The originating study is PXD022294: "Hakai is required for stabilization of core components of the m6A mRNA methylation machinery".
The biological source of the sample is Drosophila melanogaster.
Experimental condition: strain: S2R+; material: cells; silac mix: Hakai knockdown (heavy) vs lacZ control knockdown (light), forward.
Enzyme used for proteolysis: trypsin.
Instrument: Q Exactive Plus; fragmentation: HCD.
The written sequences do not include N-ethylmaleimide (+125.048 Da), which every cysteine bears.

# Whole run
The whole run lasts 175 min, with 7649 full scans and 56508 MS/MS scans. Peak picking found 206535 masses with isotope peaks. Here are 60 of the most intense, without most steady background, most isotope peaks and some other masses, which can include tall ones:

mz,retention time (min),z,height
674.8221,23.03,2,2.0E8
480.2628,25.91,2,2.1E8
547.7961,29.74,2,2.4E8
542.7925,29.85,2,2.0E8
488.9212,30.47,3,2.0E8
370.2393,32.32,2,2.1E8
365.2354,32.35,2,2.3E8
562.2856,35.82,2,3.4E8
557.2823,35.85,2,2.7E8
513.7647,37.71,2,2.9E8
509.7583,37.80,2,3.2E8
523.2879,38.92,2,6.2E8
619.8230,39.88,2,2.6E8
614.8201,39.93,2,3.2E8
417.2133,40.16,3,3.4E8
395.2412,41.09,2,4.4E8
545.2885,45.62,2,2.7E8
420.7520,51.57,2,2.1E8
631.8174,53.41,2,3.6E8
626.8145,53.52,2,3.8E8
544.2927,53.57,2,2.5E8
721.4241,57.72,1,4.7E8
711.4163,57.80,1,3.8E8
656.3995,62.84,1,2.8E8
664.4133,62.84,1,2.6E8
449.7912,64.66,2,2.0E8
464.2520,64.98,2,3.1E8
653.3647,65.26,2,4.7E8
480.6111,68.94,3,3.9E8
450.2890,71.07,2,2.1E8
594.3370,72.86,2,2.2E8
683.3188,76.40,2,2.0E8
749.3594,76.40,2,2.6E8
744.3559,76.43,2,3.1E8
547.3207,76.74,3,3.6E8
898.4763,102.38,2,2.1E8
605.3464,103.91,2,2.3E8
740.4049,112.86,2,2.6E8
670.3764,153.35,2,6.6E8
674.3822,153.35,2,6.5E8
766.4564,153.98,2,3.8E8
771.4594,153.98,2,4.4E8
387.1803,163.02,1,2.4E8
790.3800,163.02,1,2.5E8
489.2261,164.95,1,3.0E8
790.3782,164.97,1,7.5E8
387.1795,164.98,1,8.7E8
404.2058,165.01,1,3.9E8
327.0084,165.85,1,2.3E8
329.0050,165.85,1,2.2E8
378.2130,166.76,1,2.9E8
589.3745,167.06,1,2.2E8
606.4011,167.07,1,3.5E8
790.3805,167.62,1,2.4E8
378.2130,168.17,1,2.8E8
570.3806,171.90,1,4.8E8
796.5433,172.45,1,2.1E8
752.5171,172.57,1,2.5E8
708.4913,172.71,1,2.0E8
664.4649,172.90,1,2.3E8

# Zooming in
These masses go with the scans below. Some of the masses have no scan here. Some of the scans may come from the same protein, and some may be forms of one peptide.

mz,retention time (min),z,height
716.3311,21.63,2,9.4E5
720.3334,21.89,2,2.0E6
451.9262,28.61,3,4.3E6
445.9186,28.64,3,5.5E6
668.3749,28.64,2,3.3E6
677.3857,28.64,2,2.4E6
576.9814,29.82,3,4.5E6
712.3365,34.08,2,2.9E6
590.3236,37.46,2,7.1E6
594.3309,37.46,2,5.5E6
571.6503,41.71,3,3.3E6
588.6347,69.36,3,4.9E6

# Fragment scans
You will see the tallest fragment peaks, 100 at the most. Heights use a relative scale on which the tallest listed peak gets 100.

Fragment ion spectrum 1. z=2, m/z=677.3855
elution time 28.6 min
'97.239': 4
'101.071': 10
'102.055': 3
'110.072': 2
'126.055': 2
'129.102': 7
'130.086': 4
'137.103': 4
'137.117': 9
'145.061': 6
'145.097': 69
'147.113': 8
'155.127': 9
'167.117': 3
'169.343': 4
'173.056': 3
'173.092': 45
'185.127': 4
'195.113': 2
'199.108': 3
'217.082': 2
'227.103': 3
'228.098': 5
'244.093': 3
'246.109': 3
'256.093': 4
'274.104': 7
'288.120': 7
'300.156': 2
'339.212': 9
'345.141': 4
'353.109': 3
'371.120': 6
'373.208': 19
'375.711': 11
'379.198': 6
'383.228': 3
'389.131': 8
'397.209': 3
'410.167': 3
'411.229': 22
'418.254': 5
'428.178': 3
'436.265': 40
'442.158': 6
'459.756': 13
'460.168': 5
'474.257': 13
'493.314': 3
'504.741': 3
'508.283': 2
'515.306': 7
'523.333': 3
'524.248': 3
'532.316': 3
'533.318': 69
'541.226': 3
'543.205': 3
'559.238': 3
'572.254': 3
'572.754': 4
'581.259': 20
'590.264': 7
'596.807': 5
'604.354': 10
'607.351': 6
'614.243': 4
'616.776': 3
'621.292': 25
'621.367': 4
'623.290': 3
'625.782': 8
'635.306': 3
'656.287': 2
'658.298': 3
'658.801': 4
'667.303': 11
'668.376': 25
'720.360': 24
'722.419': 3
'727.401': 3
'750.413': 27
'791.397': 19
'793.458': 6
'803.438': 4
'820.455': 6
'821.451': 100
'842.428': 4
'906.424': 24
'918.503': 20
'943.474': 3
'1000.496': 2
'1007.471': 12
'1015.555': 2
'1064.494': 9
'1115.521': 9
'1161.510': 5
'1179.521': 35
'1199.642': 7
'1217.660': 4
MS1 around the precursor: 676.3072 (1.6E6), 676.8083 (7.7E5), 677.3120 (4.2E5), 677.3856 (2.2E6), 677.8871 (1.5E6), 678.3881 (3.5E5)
Candidate sequences:
1. R(+10)VNIQEAPPPSK(+8)	99%
From: Signal recognition particle receptor subunit alpha homolog (SrpRalpha, Q9U5L1)
Annotation:
y1	155.127
y3	339.212
y4	436.265
y5	533.318
y6	604.354
b4	493.314
b5	621.367
b6	750.413
b6²⁺	375.711
b7	821.451
b7²⁺	411.229
b8	918.503
b8²⁺	459.756
b9	1015.555
b9²⁺	508.283
b11	1199.642
y1-H2O	137.117
y4-H2O	418.254
y5-H2O	515.306
b7-H2O	803.438
a6	722.419
a7	793.458
precursor-H2O²⁺	668.376
int. PPPS	379.198
imm. Q	101.071
imm. E	102.055

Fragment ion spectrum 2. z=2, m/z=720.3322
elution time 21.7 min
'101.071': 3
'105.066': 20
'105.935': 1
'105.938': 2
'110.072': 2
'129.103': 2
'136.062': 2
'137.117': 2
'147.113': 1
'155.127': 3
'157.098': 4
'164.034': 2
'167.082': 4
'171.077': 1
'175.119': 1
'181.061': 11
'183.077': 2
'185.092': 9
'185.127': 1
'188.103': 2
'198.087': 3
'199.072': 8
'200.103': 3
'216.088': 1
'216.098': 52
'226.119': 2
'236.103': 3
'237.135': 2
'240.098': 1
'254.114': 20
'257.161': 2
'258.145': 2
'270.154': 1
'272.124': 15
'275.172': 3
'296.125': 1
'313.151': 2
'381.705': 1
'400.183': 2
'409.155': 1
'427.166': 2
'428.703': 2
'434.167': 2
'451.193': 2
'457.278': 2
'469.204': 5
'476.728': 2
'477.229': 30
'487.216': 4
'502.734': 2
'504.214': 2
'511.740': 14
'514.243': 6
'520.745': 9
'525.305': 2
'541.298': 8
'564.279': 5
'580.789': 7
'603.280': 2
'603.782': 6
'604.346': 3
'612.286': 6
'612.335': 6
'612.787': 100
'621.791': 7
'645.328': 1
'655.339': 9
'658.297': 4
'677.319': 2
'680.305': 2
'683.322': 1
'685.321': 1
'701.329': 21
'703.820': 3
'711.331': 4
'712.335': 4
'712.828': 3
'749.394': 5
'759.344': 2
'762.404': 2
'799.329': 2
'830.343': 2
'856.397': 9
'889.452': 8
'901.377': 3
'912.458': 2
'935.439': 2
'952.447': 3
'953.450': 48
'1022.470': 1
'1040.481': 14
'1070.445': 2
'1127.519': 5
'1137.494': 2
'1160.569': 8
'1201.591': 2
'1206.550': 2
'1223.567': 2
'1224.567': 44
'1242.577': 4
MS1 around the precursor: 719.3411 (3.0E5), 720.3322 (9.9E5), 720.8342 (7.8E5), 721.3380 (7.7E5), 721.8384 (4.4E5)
Candidate sequences:
1. SQPSSPPTGSPM(ox)DK(+8)	99%
From: Signal recognition particle receptor subunit alpha homolog (SrpRalpha, Q9U5L1)
Annotation:
y1	155.127
y2	270.154
y4	514.243
y6	658.297
y7	759.344
y8	856.397
y8²⁺	428.703
y9	953.450
y9²⁺	477.229
y10	1040.481
y10²⁺	520.745
y11	1127.519
y12	1224.567
y12²⁺	612.787
b2	216.098
b3	313.151
b4	400.183
b5	487.216
y1-H2O	137.117
y9-CH4SO	889.452
y9-H2O	935.439
y10-H2O	1022.470
y10-H2O²⁺	511.740
y12-CH4SO	1160.569
y12-H2O	1206.550
y12-CH4SO²⁺	580.789
y12-H2O²⁺	603.782
b2-H2O	198.087
b2-NH3	199.072
b3-NH3	296.125
b5-H2O	469.204
a2	188.103
precursor-H2O²⁺	711.331
int. PS-CO	157.098
int. PS-H2O	167.082
int. PS	185.092
int. QP	226.119
int. PSS-H2O	254.114
int. PSS	272.124
imm. Q	101.071

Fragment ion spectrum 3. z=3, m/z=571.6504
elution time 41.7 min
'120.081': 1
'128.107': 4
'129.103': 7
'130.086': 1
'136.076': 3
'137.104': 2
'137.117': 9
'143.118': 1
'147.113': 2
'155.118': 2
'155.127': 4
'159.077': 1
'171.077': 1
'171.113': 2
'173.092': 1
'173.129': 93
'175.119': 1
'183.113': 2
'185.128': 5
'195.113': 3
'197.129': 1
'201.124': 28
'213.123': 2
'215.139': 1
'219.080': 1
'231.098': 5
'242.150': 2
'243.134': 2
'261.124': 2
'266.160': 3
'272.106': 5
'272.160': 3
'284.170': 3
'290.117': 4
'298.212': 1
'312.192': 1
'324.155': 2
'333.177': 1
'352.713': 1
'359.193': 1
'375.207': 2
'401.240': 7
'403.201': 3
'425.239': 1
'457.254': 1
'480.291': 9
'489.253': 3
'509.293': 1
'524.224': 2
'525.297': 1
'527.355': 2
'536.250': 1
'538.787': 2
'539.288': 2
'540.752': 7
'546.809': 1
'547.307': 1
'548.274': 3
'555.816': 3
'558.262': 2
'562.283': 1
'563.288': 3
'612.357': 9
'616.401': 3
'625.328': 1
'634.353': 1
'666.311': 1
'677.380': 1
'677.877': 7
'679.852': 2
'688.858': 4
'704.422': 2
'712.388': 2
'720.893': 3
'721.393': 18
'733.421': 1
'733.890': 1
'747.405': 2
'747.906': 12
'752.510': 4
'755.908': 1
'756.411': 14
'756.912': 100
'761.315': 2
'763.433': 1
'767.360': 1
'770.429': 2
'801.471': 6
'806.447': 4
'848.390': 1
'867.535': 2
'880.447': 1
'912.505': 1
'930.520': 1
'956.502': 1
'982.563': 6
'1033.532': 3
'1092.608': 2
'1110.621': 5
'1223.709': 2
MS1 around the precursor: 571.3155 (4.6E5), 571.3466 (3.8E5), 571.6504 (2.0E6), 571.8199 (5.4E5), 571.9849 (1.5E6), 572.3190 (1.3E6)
Candidate sequences:
1. TVASMIQDDK(+8)K(+8)PVEK(+8)	99%
From: Signal recognition particle receptor subunit alpha homolog (SrpRalpha, Q9U5L1)
Annotation:
y1	155.127
y2	284.170
y4	480.291
y5	616.401
y6	752.510
y7	867.535
y8	982.563
y9	1110.621
y9²⁺	555.816
y10	1223.709
y10²⁺	612.357
y11²⁺	677.877
y12²⁺	721.393
y13²⁺	756.912
y14²⁺	806.447
b2	201.124
b3	272.160
b4	359.193
y1-H2O	137.117
y2-H2O	266.160
y9-H2O	1092.608
y9-H2O²⁺	546.809
y9-NH3²⁺	547.307
y12-H2O²⁺	712.388
y13-H2O²⁺	747.906
b2-H2O	183.113
a2	173.129
int. VA-CO	143.118
int. AS	159.077
int. VA	171.113
int. PV	197.129
int. SM	219.080
int. IQ	242.150
int. ASM-H2O	272.106
int. ASM	290.117
int. ASMI	403.201

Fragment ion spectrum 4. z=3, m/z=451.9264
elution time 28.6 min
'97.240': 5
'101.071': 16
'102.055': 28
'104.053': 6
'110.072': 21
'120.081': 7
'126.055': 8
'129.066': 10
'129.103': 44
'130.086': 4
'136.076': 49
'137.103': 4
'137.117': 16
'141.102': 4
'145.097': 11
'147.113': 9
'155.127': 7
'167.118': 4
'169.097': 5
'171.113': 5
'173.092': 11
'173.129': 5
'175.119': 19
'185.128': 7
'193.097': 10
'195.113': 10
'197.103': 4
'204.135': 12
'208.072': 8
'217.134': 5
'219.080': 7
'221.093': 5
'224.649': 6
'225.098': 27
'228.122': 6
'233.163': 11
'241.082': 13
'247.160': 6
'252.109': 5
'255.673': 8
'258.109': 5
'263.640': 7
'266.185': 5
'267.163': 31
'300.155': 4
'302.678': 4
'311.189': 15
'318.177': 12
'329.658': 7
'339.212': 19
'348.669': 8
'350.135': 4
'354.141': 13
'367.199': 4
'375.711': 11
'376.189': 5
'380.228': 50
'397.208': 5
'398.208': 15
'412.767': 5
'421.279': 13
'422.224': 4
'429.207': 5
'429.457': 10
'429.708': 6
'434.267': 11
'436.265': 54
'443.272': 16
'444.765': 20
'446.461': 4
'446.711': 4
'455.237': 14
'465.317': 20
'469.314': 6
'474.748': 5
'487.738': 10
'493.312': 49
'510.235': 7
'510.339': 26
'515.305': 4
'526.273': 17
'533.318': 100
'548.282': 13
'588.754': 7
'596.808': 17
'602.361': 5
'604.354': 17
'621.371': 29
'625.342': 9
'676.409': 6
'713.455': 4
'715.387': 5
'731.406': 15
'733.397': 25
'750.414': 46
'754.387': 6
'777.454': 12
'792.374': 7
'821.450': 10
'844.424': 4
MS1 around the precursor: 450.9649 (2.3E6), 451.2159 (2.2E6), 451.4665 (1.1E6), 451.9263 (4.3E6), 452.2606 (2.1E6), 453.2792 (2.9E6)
Same neutral mass as scan 1, at another charge and at about the same time. The peaks in common include that scan's b6, b6²⁺, b7, y1, y3, y4, y5 and y6.
Candidate sequences:
1. R(+10)VNIQEAPPPSK(+8)	99%
From: Signal recognition particle receptor subunit alpha homolog (SrpRalpha, Q9U5L1)
Annotation:
y1	155.127
y3	339.212
y4	436.265
y5	533.318
y5²⁺	267.163
y6	604.354
y6²⁺	302.678
y7	733.397
y7²⁺	367.199
b2	266.185
b3	380.228
b4	493.312
b4²⁺	247.160
b5	621.371
b5²⁺	311.189
b6	750.414
b6²⁺	375.711
b7	821.450
y1-H2O	137.117
y5-H2O	515.305
y7-H2O	715.387
y8-NH3	844.424
y8-H2O²⁺	422.224
a4	465.317
imm. Q	101.071
imm. E	102.055

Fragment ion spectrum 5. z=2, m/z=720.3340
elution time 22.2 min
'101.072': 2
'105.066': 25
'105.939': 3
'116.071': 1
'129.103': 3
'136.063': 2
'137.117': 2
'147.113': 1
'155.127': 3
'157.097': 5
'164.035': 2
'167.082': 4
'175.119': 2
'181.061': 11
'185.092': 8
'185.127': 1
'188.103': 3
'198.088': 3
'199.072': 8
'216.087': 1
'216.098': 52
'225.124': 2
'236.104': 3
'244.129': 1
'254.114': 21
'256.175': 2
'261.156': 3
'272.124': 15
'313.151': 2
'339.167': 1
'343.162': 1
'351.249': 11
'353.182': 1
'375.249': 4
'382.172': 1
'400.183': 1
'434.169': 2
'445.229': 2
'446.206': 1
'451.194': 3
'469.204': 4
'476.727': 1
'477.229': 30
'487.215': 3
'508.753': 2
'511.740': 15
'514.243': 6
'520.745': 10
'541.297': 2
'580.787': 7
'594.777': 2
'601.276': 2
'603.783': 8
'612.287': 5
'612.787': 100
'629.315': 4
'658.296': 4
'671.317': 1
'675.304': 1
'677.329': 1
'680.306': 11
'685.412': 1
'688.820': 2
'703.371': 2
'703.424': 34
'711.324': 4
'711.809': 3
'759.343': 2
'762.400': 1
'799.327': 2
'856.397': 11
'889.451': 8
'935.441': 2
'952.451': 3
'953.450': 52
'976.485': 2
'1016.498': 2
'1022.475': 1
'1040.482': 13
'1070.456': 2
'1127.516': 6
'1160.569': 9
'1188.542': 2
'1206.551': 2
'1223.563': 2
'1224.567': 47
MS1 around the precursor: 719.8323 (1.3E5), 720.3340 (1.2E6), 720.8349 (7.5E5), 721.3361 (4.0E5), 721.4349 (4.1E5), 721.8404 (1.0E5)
Same precursor as scan 2 and at about the same time. Shared peaks include that scan's y8, y9, y9²⁺, y10, y10²⁺, y11, y12 and y12²⁺.
Candidate sequences:
1. SQPSSPPTGSPM(ox)DK(+8)	99%
From: Signal recognition particle receptor subunit alpha homolog (SrpRalpha, Q9U5L1)
Annotation:
y1	155.127
y4	514.243
y5	601.276
y6	658.296
y7	759.343
y8	856.397
y9	953.450
y9²⁺	477.229
y10	1040.482
y10²⁺	520.745
y11	1127.516
y12	1224.567
y12²⁺	612.787
b2	216.098
b3	313.151
b4	400.183
b5	487.215
y1-H2O	137.117
y9-CH4SO	889.451
y9-H2O	935.441
y9-CH4SO²⁺	445.229
y10-CH4SO	976.485
y10-H2O	1022.475
y10-H2O²⁺	511.740
y12-CH4SO	1160.569
y12-H2O	1206.551
y12-CH4SO²⁺	580.787
y12-H2O²⁺	603.783
b2-H2O	198.088
b2-NH3	199.072
b4-H2O	382.172
b5-H2O	469.204
a2	188.103
precursor-H2O²⁺	711.324
int. PS-CO	157.097
int. PS-H2O	167.082
int. PS	185.092
int. PSS-H2O	254.114
int. PSS	272.124
int. PTGS	343.162
int. PPTG	353.182
imm. Q	101.072

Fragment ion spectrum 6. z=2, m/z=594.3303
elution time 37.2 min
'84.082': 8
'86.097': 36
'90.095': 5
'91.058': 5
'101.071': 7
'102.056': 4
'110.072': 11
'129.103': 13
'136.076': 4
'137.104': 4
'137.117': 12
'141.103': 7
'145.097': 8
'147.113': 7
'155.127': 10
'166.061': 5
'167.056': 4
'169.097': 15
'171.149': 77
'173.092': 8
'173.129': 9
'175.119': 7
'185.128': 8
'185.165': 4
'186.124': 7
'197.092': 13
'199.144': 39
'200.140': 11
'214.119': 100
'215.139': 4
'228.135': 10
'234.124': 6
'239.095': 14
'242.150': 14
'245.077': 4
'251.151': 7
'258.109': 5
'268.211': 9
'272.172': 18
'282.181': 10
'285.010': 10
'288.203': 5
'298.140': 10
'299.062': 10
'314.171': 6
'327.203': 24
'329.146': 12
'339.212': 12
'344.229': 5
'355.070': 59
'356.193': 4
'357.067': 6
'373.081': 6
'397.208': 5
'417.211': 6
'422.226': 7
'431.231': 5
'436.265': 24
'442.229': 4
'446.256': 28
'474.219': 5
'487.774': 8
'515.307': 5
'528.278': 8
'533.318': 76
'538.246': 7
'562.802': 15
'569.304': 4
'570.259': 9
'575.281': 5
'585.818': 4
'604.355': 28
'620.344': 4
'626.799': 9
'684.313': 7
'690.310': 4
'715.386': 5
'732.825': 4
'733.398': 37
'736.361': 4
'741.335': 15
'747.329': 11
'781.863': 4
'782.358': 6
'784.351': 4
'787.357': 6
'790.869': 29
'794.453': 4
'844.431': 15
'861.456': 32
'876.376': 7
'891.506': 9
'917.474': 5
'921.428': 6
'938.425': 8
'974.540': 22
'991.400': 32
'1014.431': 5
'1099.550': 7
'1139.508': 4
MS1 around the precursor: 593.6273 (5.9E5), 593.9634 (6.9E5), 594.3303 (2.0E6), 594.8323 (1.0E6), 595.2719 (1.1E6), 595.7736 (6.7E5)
Relative to scan 1, this peptide measures about 166.11 Da lighter. Shared peaks include that scan's y1, y3, y4, y5 and y6. Moved by the same mass: scan 1's b4 to 327.203 (b3 here).
Candidate sequences:
1. VNIQEAPPPSK(+8)	99%
From: Signal recognition particle receptor subunit alpha homolog (SrpRalpha, Q9U5L1)
Annotation:
y1	155.127
y3	339.212
y4	436.265
y5	533.318
y6	604.355
y7	733.398
y8	861.456
y8²⁺	431.231
y9	974.540
y9²⁺	487.774
b2	214.119
b3	327.203
y1-H2O	137.117
y5-H2O	515.307
y7-H2O	715.386
y8-NH3	844.431
y8-H2O²⁺	422.226
b2-NH3	197.092
a2	186.124
precursor-NH3²⁺	585.818
int. EAP	298.140
int. QEA	329.146
int. NIQ	356.193
int. IQEA	442.229
imm. L/I	86.097
imm. Q	101.071
imm. E	102.056

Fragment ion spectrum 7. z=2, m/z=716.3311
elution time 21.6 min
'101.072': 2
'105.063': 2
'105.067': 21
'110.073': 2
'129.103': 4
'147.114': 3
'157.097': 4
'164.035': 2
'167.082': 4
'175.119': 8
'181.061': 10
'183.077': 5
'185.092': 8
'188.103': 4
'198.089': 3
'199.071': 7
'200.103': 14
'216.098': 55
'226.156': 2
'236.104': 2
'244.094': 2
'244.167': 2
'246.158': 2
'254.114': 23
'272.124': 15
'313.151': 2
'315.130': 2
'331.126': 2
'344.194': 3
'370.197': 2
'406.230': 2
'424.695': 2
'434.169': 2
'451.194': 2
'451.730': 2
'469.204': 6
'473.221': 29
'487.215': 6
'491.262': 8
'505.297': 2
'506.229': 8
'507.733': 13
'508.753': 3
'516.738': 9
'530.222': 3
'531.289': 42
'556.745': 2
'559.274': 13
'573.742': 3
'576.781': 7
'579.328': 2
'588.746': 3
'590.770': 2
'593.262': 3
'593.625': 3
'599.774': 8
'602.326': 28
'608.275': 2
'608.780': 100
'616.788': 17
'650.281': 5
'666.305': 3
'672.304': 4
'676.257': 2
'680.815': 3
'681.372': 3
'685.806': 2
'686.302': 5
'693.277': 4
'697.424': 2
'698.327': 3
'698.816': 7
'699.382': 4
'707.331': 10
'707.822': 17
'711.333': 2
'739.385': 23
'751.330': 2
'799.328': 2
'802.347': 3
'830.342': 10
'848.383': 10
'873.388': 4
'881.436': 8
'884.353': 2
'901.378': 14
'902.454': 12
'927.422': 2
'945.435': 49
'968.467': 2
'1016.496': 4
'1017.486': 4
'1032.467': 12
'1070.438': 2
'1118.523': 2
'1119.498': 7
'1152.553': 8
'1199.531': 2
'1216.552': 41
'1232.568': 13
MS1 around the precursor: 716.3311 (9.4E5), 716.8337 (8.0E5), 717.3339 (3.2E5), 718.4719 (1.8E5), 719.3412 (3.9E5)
Compared with scan 2, this peptide measures about 8.00 Da lighter. Recurring here: that scan's b2, b3 and b5. Moved by the same mass, divided by the ion's charge: that scan's y4 to 506.229, y6 to 650.281, y7 to 751.330, y8 to 848.383, y8²⁺ to 424.695.
Candidate sequences:
1. SQPSSPPTGSPM(ox)DK	90%
From: Signal recognition particle receptor subunit alpha homolog (SrpRalpha, Q9U5L1)
Annotation:
y1	147.114
y4	506.229
y5	593.262
y6	650.281
y7	751.330
y8	848.383
y8²⁺	424.695
y9	945.435
y9²⁺	473.221
y10	1032.467
y10²⁺	516.738
y11	1119.498
y12	1216.552
y12²⁺	608.780
b2	216.098
b3	313.151
b5	487.215
y1-H2O	129.103
y9-CH4SO	881.436
y9-H2O	927.422
y10-CH4SO	968.467
y10-H2O²⁺	507.733
y12-CH4SO	1152.553
y12-NH3	1199.531
y12-CH4SO²⁺	576.781
y12-H2O²⁺	599.774
b2-H2O	198.089
b2-NH3	199.071
b5-H2O	469.204
a2	188.103
int. PS-CO	157.097
int. PS-H2O	167.082
int. PS	185.092
int. PSS-H2O	254.114
int. PSS	272.124
imm. Q	101.072

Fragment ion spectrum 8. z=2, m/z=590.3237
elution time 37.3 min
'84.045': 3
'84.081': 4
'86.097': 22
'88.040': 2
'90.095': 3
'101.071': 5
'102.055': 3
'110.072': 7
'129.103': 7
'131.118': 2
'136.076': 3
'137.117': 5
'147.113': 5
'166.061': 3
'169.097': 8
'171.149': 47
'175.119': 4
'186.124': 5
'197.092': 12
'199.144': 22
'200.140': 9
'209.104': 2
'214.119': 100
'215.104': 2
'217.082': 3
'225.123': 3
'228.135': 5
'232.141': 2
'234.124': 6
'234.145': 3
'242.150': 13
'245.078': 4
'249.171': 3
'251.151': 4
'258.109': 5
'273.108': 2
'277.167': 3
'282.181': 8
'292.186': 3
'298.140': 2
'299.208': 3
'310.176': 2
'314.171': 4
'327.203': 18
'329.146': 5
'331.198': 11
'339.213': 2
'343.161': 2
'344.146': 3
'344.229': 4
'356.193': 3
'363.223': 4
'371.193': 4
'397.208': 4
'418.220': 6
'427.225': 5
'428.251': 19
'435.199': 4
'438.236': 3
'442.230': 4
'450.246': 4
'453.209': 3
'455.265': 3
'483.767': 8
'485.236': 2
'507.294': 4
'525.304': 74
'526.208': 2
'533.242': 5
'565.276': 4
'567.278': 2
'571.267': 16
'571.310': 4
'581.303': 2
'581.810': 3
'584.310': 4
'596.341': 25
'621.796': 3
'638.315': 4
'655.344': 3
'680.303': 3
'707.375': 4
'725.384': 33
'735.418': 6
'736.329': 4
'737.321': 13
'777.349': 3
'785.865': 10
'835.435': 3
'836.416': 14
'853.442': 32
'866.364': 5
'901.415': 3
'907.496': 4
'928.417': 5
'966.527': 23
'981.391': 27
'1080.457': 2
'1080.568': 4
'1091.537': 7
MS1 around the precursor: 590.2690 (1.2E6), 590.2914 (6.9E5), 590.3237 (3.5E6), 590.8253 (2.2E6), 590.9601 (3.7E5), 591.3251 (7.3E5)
Relative to scan 6, the neutral mass is about 8.01 Da lighter. Recurring here: scan 6's b2 and b3. Shifted by that mass: that scan's y1 to 147.113, y3 to 331.198, y4 to 428.251, y5 to 525.304, y6 to 596.341.
Candidate sequences:
1. VNIQEAPPPSK	99%
From: Signal recognition particle receptor subunit alpha homolog (SrpRalpha, Q9U5L1)
Annotation:
y1	147.113
y2	234.145
y3	331.198
y4	428.251
y5	525.304
y6	596.341
y7	725.384
y8	853.442
y8²⁺	427.225
y9	966.527
y9²⁺	483.767
y10	1080.568
b2	214.119
b3	327.203
b4	455.265
b5	584.310
b6	655.344
y1-H2O	129.103
y3-NH3	314.171
y5-H2O	507.294
y7-H2O	707.375
y8-H2O	835.435
y8-NH3	836.416
y8-H2O²⁺	418.220
b2-NH3	197.092
b3-NH3	310.176
b4-NH3	438.236
b5-NH3	567.278
b6-NH3	638.315
a2	186.124
a3	299.208
precursor-NH3²⁺	581.810
int. AP	169.097
int. NI-CO	200.140
int. NI	228.135
int. IQ	242.150
int. QE	258.109
int. EAP	298.140
int. QEA	329.146
int. NIQ	356.193
int. IQE	371.193
int. IQEA	442.230
int. NIQE	485.236
imm. E-H2O	84.045
imm. K-NH3	84.081
imm. L/I	86.097
imm. Q	101.071
imm. E	102.055

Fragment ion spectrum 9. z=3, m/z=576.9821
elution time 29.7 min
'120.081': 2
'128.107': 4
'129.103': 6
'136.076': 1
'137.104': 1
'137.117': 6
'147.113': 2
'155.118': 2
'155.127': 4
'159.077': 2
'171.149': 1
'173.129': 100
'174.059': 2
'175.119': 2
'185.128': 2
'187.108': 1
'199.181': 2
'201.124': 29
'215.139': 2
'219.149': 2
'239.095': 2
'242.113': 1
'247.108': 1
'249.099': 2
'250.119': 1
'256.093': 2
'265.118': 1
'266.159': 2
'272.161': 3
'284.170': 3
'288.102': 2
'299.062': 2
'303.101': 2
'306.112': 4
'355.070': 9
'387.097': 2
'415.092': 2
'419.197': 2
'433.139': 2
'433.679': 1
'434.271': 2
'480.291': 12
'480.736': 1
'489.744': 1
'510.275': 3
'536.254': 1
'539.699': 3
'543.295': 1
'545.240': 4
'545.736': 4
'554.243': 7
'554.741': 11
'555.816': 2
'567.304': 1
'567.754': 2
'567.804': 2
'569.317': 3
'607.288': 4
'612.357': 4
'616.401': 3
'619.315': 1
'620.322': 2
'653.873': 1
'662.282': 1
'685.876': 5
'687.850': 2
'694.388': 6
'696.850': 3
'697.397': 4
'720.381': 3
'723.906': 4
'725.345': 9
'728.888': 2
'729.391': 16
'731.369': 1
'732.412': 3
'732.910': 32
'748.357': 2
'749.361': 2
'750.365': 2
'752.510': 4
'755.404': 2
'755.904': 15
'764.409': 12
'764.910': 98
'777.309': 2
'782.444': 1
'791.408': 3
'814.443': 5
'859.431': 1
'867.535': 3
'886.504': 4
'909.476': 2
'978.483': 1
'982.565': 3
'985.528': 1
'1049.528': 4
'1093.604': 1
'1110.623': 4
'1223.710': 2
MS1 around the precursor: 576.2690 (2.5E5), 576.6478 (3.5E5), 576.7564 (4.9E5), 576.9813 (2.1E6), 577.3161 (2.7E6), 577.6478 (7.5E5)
Relative to scan 3, this peptide measures about 16.00 Da heavier. The peaks in common include that scan's y5, y6, y7, y8, y9, y9²⁺, y10 and y10²⁺. Shifted by that mass, divided by the ion's charge: that scan's y11²⁺ to 685.876, y12²⁺ to 729.391, y13²⁺ to 764.910, y14²⁺ to 814.443.
Candidate sequences:
1. TVASM(ox)IQDDK(+8)K(+8)PVEK(+8)	99%
From: Signal recognition particle receptor subunit alpha homolog (SrpRalpha, Q9U5L1)
Annotation:
y1	155.127
y2	284.170
y4	480.291
y5	616.401
y6	752.510
y7	867.535
y7²⁺	434.271
y8	982.565
y9	1110.623
y9²⁺	555.816
y10	1223.710
y10²⁺	612.357
y11²⁺	685.876
y12²⁺	729.391
y13²⁺	764.910
y13³⁺	510.275
y14²⁺	814.443
y14³⁺	543.295
b2	201.124
b3	272.161
b6	619.315
y1-H2O	137.117
y2-H2O	266.159
y9-NH3	1093.604
y11-CH4SO²⁺	653.873
y12-CH4SO²⁺	697.397
y12-H2O²⁺	720.381
y13-CH4SO²⁺	732.910
y13-H2O²⁺	755.904
y14-CH4SO²⁺	782.444
a2	173.129
int. AS	159.077
int. ASM(ox)-H2O	288.102
int. ASM(ox)	306.112
int. ASM(ox)I	419.197

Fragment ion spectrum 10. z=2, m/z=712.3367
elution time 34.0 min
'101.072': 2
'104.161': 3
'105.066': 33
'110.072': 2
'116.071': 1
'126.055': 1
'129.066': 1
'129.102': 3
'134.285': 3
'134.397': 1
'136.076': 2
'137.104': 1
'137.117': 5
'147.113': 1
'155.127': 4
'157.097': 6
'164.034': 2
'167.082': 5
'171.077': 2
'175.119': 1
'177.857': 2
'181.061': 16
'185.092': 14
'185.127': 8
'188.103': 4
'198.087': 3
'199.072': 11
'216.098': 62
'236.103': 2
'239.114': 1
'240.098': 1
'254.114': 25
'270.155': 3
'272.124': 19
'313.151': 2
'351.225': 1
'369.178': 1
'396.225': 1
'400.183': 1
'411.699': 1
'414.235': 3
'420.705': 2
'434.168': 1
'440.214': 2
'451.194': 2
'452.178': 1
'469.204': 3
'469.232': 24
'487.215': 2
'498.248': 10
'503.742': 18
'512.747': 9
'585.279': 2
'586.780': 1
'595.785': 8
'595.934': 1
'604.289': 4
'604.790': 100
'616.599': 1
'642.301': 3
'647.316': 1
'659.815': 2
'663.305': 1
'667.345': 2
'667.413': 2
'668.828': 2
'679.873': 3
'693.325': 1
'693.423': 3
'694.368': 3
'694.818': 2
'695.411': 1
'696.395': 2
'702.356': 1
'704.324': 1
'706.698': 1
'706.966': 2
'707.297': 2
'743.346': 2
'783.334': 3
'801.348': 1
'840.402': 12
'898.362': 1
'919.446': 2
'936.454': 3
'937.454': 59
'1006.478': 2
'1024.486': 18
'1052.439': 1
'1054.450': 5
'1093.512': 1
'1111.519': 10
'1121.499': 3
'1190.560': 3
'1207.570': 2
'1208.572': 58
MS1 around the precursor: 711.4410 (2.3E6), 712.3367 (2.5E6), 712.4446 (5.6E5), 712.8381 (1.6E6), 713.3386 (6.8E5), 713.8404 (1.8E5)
Compared with scan 2, this peptide measures about 15.99 Da lighter. The peaks in common include that scan's b2, b3, b4, b5, y1 and y2. Shifted by that mass, divided by the ion's charge: that scan's y4 to 498.248, y6 to 642.301, y7 to 743.346, y8 to 840.402, y8²⁺ to 420.705.
Candidate sequences:
1. SQPSSPPTGSPMDK(+8)	99%
From: Signal recognition particle receptor subunit alpha homolog (SrpRalpha, Q9U5L1)
Annotation:
y1	155.127
y2	270.155
y4	498.248
y5	585.279
y6	642.301
y7	743.346
y8	840.402
y8²⁺	420.705
y9	937.454
y9²⁺	469.232
y10	1024.486
y10²⁺	512.747
y11	1111.519
y12	1208.572
y12²⁺	604.790
b2	216.098
b3	313.151
b4	400.183
b5	487.215
y1-H2O	137.117
y8-H2O²⁺	411.699
y9-H2O	919.446
y10-H2O	1006.478
y10-H2O²⁺	503.742
y11-H2O	1093.512
y12-H2O	1190.560
y12-H2O²⁺	595.785
y13-H2O²⁺	659.815
b2-H2O	198.087
b2-NH3	199.072
b5-H2O	469.204
b7-H2O	663.305
a2	188.103
int. PS-CO	157.097
int. PS-H2O	167.082
int. PS	185.092
int. PSS-H2O	254.114
int. PSS	272.124
int. PSSP	369.178
int. PPTGS	440.214
imm. Q	101.072

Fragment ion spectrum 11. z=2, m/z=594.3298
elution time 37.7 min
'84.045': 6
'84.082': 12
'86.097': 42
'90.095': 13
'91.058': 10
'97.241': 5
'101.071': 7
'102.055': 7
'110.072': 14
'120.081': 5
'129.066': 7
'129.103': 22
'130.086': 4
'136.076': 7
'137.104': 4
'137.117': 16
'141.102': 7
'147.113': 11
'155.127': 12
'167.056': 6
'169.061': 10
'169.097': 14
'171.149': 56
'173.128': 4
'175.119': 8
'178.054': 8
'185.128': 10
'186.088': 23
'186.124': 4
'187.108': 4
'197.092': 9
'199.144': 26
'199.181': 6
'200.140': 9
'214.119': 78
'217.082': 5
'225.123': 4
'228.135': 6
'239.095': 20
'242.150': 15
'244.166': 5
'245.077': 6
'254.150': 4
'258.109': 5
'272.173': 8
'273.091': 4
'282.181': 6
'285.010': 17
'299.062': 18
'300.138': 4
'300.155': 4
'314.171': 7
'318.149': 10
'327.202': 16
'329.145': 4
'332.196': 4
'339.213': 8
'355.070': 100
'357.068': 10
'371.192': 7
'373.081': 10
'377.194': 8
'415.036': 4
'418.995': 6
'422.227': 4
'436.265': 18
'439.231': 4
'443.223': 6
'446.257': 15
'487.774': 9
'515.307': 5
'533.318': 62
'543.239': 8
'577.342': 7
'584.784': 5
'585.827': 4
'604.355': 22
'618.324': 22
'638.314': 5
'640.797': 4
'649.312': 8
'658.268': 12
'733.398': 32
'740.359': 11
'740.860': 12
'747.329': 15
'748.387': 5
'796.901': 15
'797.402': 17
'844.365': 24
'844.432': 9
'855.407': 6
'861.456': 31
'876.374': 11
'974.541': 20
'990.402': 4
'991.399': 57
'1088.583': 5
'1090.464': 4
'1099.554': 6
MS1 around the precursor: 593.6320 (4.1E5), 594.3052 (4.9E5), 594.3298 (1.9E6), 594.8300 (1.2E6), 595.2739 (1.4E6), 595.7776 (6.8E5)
Same precursor as scan 6 and at about the same time. Recurring here: scan 6's y3, y4, y5, y6, y7, y8, y9 and y9²⁺.
Candidate sequences:
1. VNIQEAPPPSK(+8)	99%
From: Signal recognition particle receptor subunit alpha homolog (SrpRalpha, Q9U5L1)
Annotation:
y1	155.127
y3	339.213
y4	436.265
y5	533.318
y6	604.355
y7	733.398
y8	861.456
y9	974.541
y9²⁺	487.774
y10	1088.583
b2	214.119
b3	327.202
y1-H2O	137.117
y5-H2O	515.307
y8-NH3	844.432
y8-H2O²⁺	422.227
b2-NH3	197.092
b6-NH3	638.314
a2	186.124
int. QEA	329.145
int. IQE	371.192
imm. E-H2O	84.045
imm. L/I	86.097
imm. Q	101.071
imm. E	102.055

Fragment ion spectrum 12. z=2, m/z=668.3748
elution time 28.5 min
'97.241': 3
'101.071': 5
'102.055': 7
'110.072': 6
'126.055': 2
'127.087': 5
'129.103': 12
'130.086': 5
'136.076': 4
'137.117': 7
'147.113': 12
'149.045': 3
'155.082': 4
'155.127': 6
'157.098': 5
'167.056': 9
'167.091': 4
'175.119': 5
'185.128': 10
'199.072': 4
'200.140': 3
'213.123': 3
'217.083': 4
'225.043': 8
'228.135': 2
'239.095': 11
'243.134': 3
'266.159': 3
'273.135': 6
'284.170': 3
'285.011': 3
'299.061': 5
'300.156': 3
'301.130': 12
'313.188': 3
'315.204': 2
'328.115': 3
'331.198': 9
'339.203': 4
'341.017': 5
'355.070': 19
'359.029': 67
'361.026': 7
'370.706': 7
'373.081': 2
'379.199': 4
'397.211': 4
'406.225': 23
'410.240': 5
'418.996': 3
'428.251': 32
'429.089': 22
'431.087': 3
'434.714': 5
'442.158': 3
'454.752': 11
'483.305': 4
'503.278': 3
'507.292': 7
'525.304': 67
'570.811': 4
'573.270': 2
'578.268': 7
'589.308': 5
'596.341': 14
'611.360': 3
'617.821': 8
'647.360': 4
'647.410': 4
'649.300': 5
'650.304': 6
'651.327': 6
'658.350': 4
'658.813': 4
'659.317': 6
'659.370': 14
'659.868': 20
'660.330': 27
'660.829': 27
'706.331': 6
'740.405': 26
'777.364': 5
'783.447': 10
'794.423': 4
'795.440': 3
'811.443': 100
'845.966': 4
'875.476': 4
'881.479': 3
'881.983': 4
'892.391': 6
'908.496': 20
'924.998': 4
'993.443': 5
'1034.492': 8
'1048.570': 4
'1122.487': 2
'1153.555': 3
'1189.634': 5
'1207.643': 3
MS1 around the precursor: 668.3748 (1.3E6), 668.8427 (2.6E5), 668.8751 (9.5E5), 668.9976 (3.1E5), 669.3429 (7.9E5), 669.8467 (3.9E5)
Relative to scan 8, the neutral mass is about 156.10 Da heavier. Recurring here: that scan's y1, y3, y4, y5 and y6. Moved by the same mass: scan 8's b3 to 483.305 (b4 here), b4 to 611.360 (b5 here), b5 to 740.405 (b6 here), b6 to 811.443 (b7 here).
Candidate sequences:
1. RVNIQEAPPPSK	99%
From: Signal recognition particle receptor subunit alpha homolog (SrpRalpha, Q9U5L1)
Annotation:
y1	147.113
y3	331.198
y4	428.251
y5	525.304
y6	596.341
b4	483.305
b5	611.360
b6	740.405
b6²⁺	370.706
b7	811.443
b7²⁺	406.225
b8	908.496
b8²⁺	454.752
b9²⁺	503.278
b11	1189.634
y1-H2O	129.103
y1-NH3	130.086
y3-H2O	313.188
y4-H2O	410.240
y5-H2O	507.292
b7-NH3	794.423
a7	783.447
precursor-H2O²⁺	659.370
int. NI-CO	200.140
int. NI	228.135
int. PPPS	379.199
imm. Q	101.071
imm. E	102.055
precursor-H2O²⁺ 13C	659.868

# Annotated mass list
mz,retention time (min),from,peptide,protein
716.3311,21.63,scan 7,SQPSSPPTGSPM(ox)DK,SrpRalpha
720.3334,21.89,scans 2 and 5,SQPSSPPTGSPM(ox)DK(+8),SrpRalpha
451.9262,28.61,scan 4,R(+10)VNIQEAPPPSK(+8),SrpRalpha
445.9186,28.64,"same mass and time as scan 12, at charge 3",RVNIQEAPPPSK,SrpRalpha
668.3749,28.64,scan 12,RVNIQEAPPPSK,SrpRalpha
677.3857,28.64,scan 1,R(+10)VNIQEAPPPSK(+8),SrpRalpha
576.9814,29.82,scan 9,TVASM(ox)IQDDK(+8)K(+8)PVEK(+8),SrpRalpha
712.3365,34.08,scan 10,SQPSSPPTGSPMDK(+8),SrpRalpha
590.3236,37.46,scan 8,VNIQEAPPPSK,SrpRalpha
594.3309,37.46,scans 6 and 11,VNIQEAPPPSK(+8),SrpRalpha
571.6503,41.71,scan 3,TVASMIQDDK(+8)K(+8)PVEK(+8),SrpRalpha
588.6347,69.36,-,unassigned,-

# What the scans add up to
- Scans 1, 2, 3, 4, 5, 6, 7, 8, 9, 10, 11 and 12: 4 peptides of Signal recognition particle receptor subunit alpha homolog (SrpRalpha, Q9U5L1). These scans cover residues 143-183 of its 614 residues.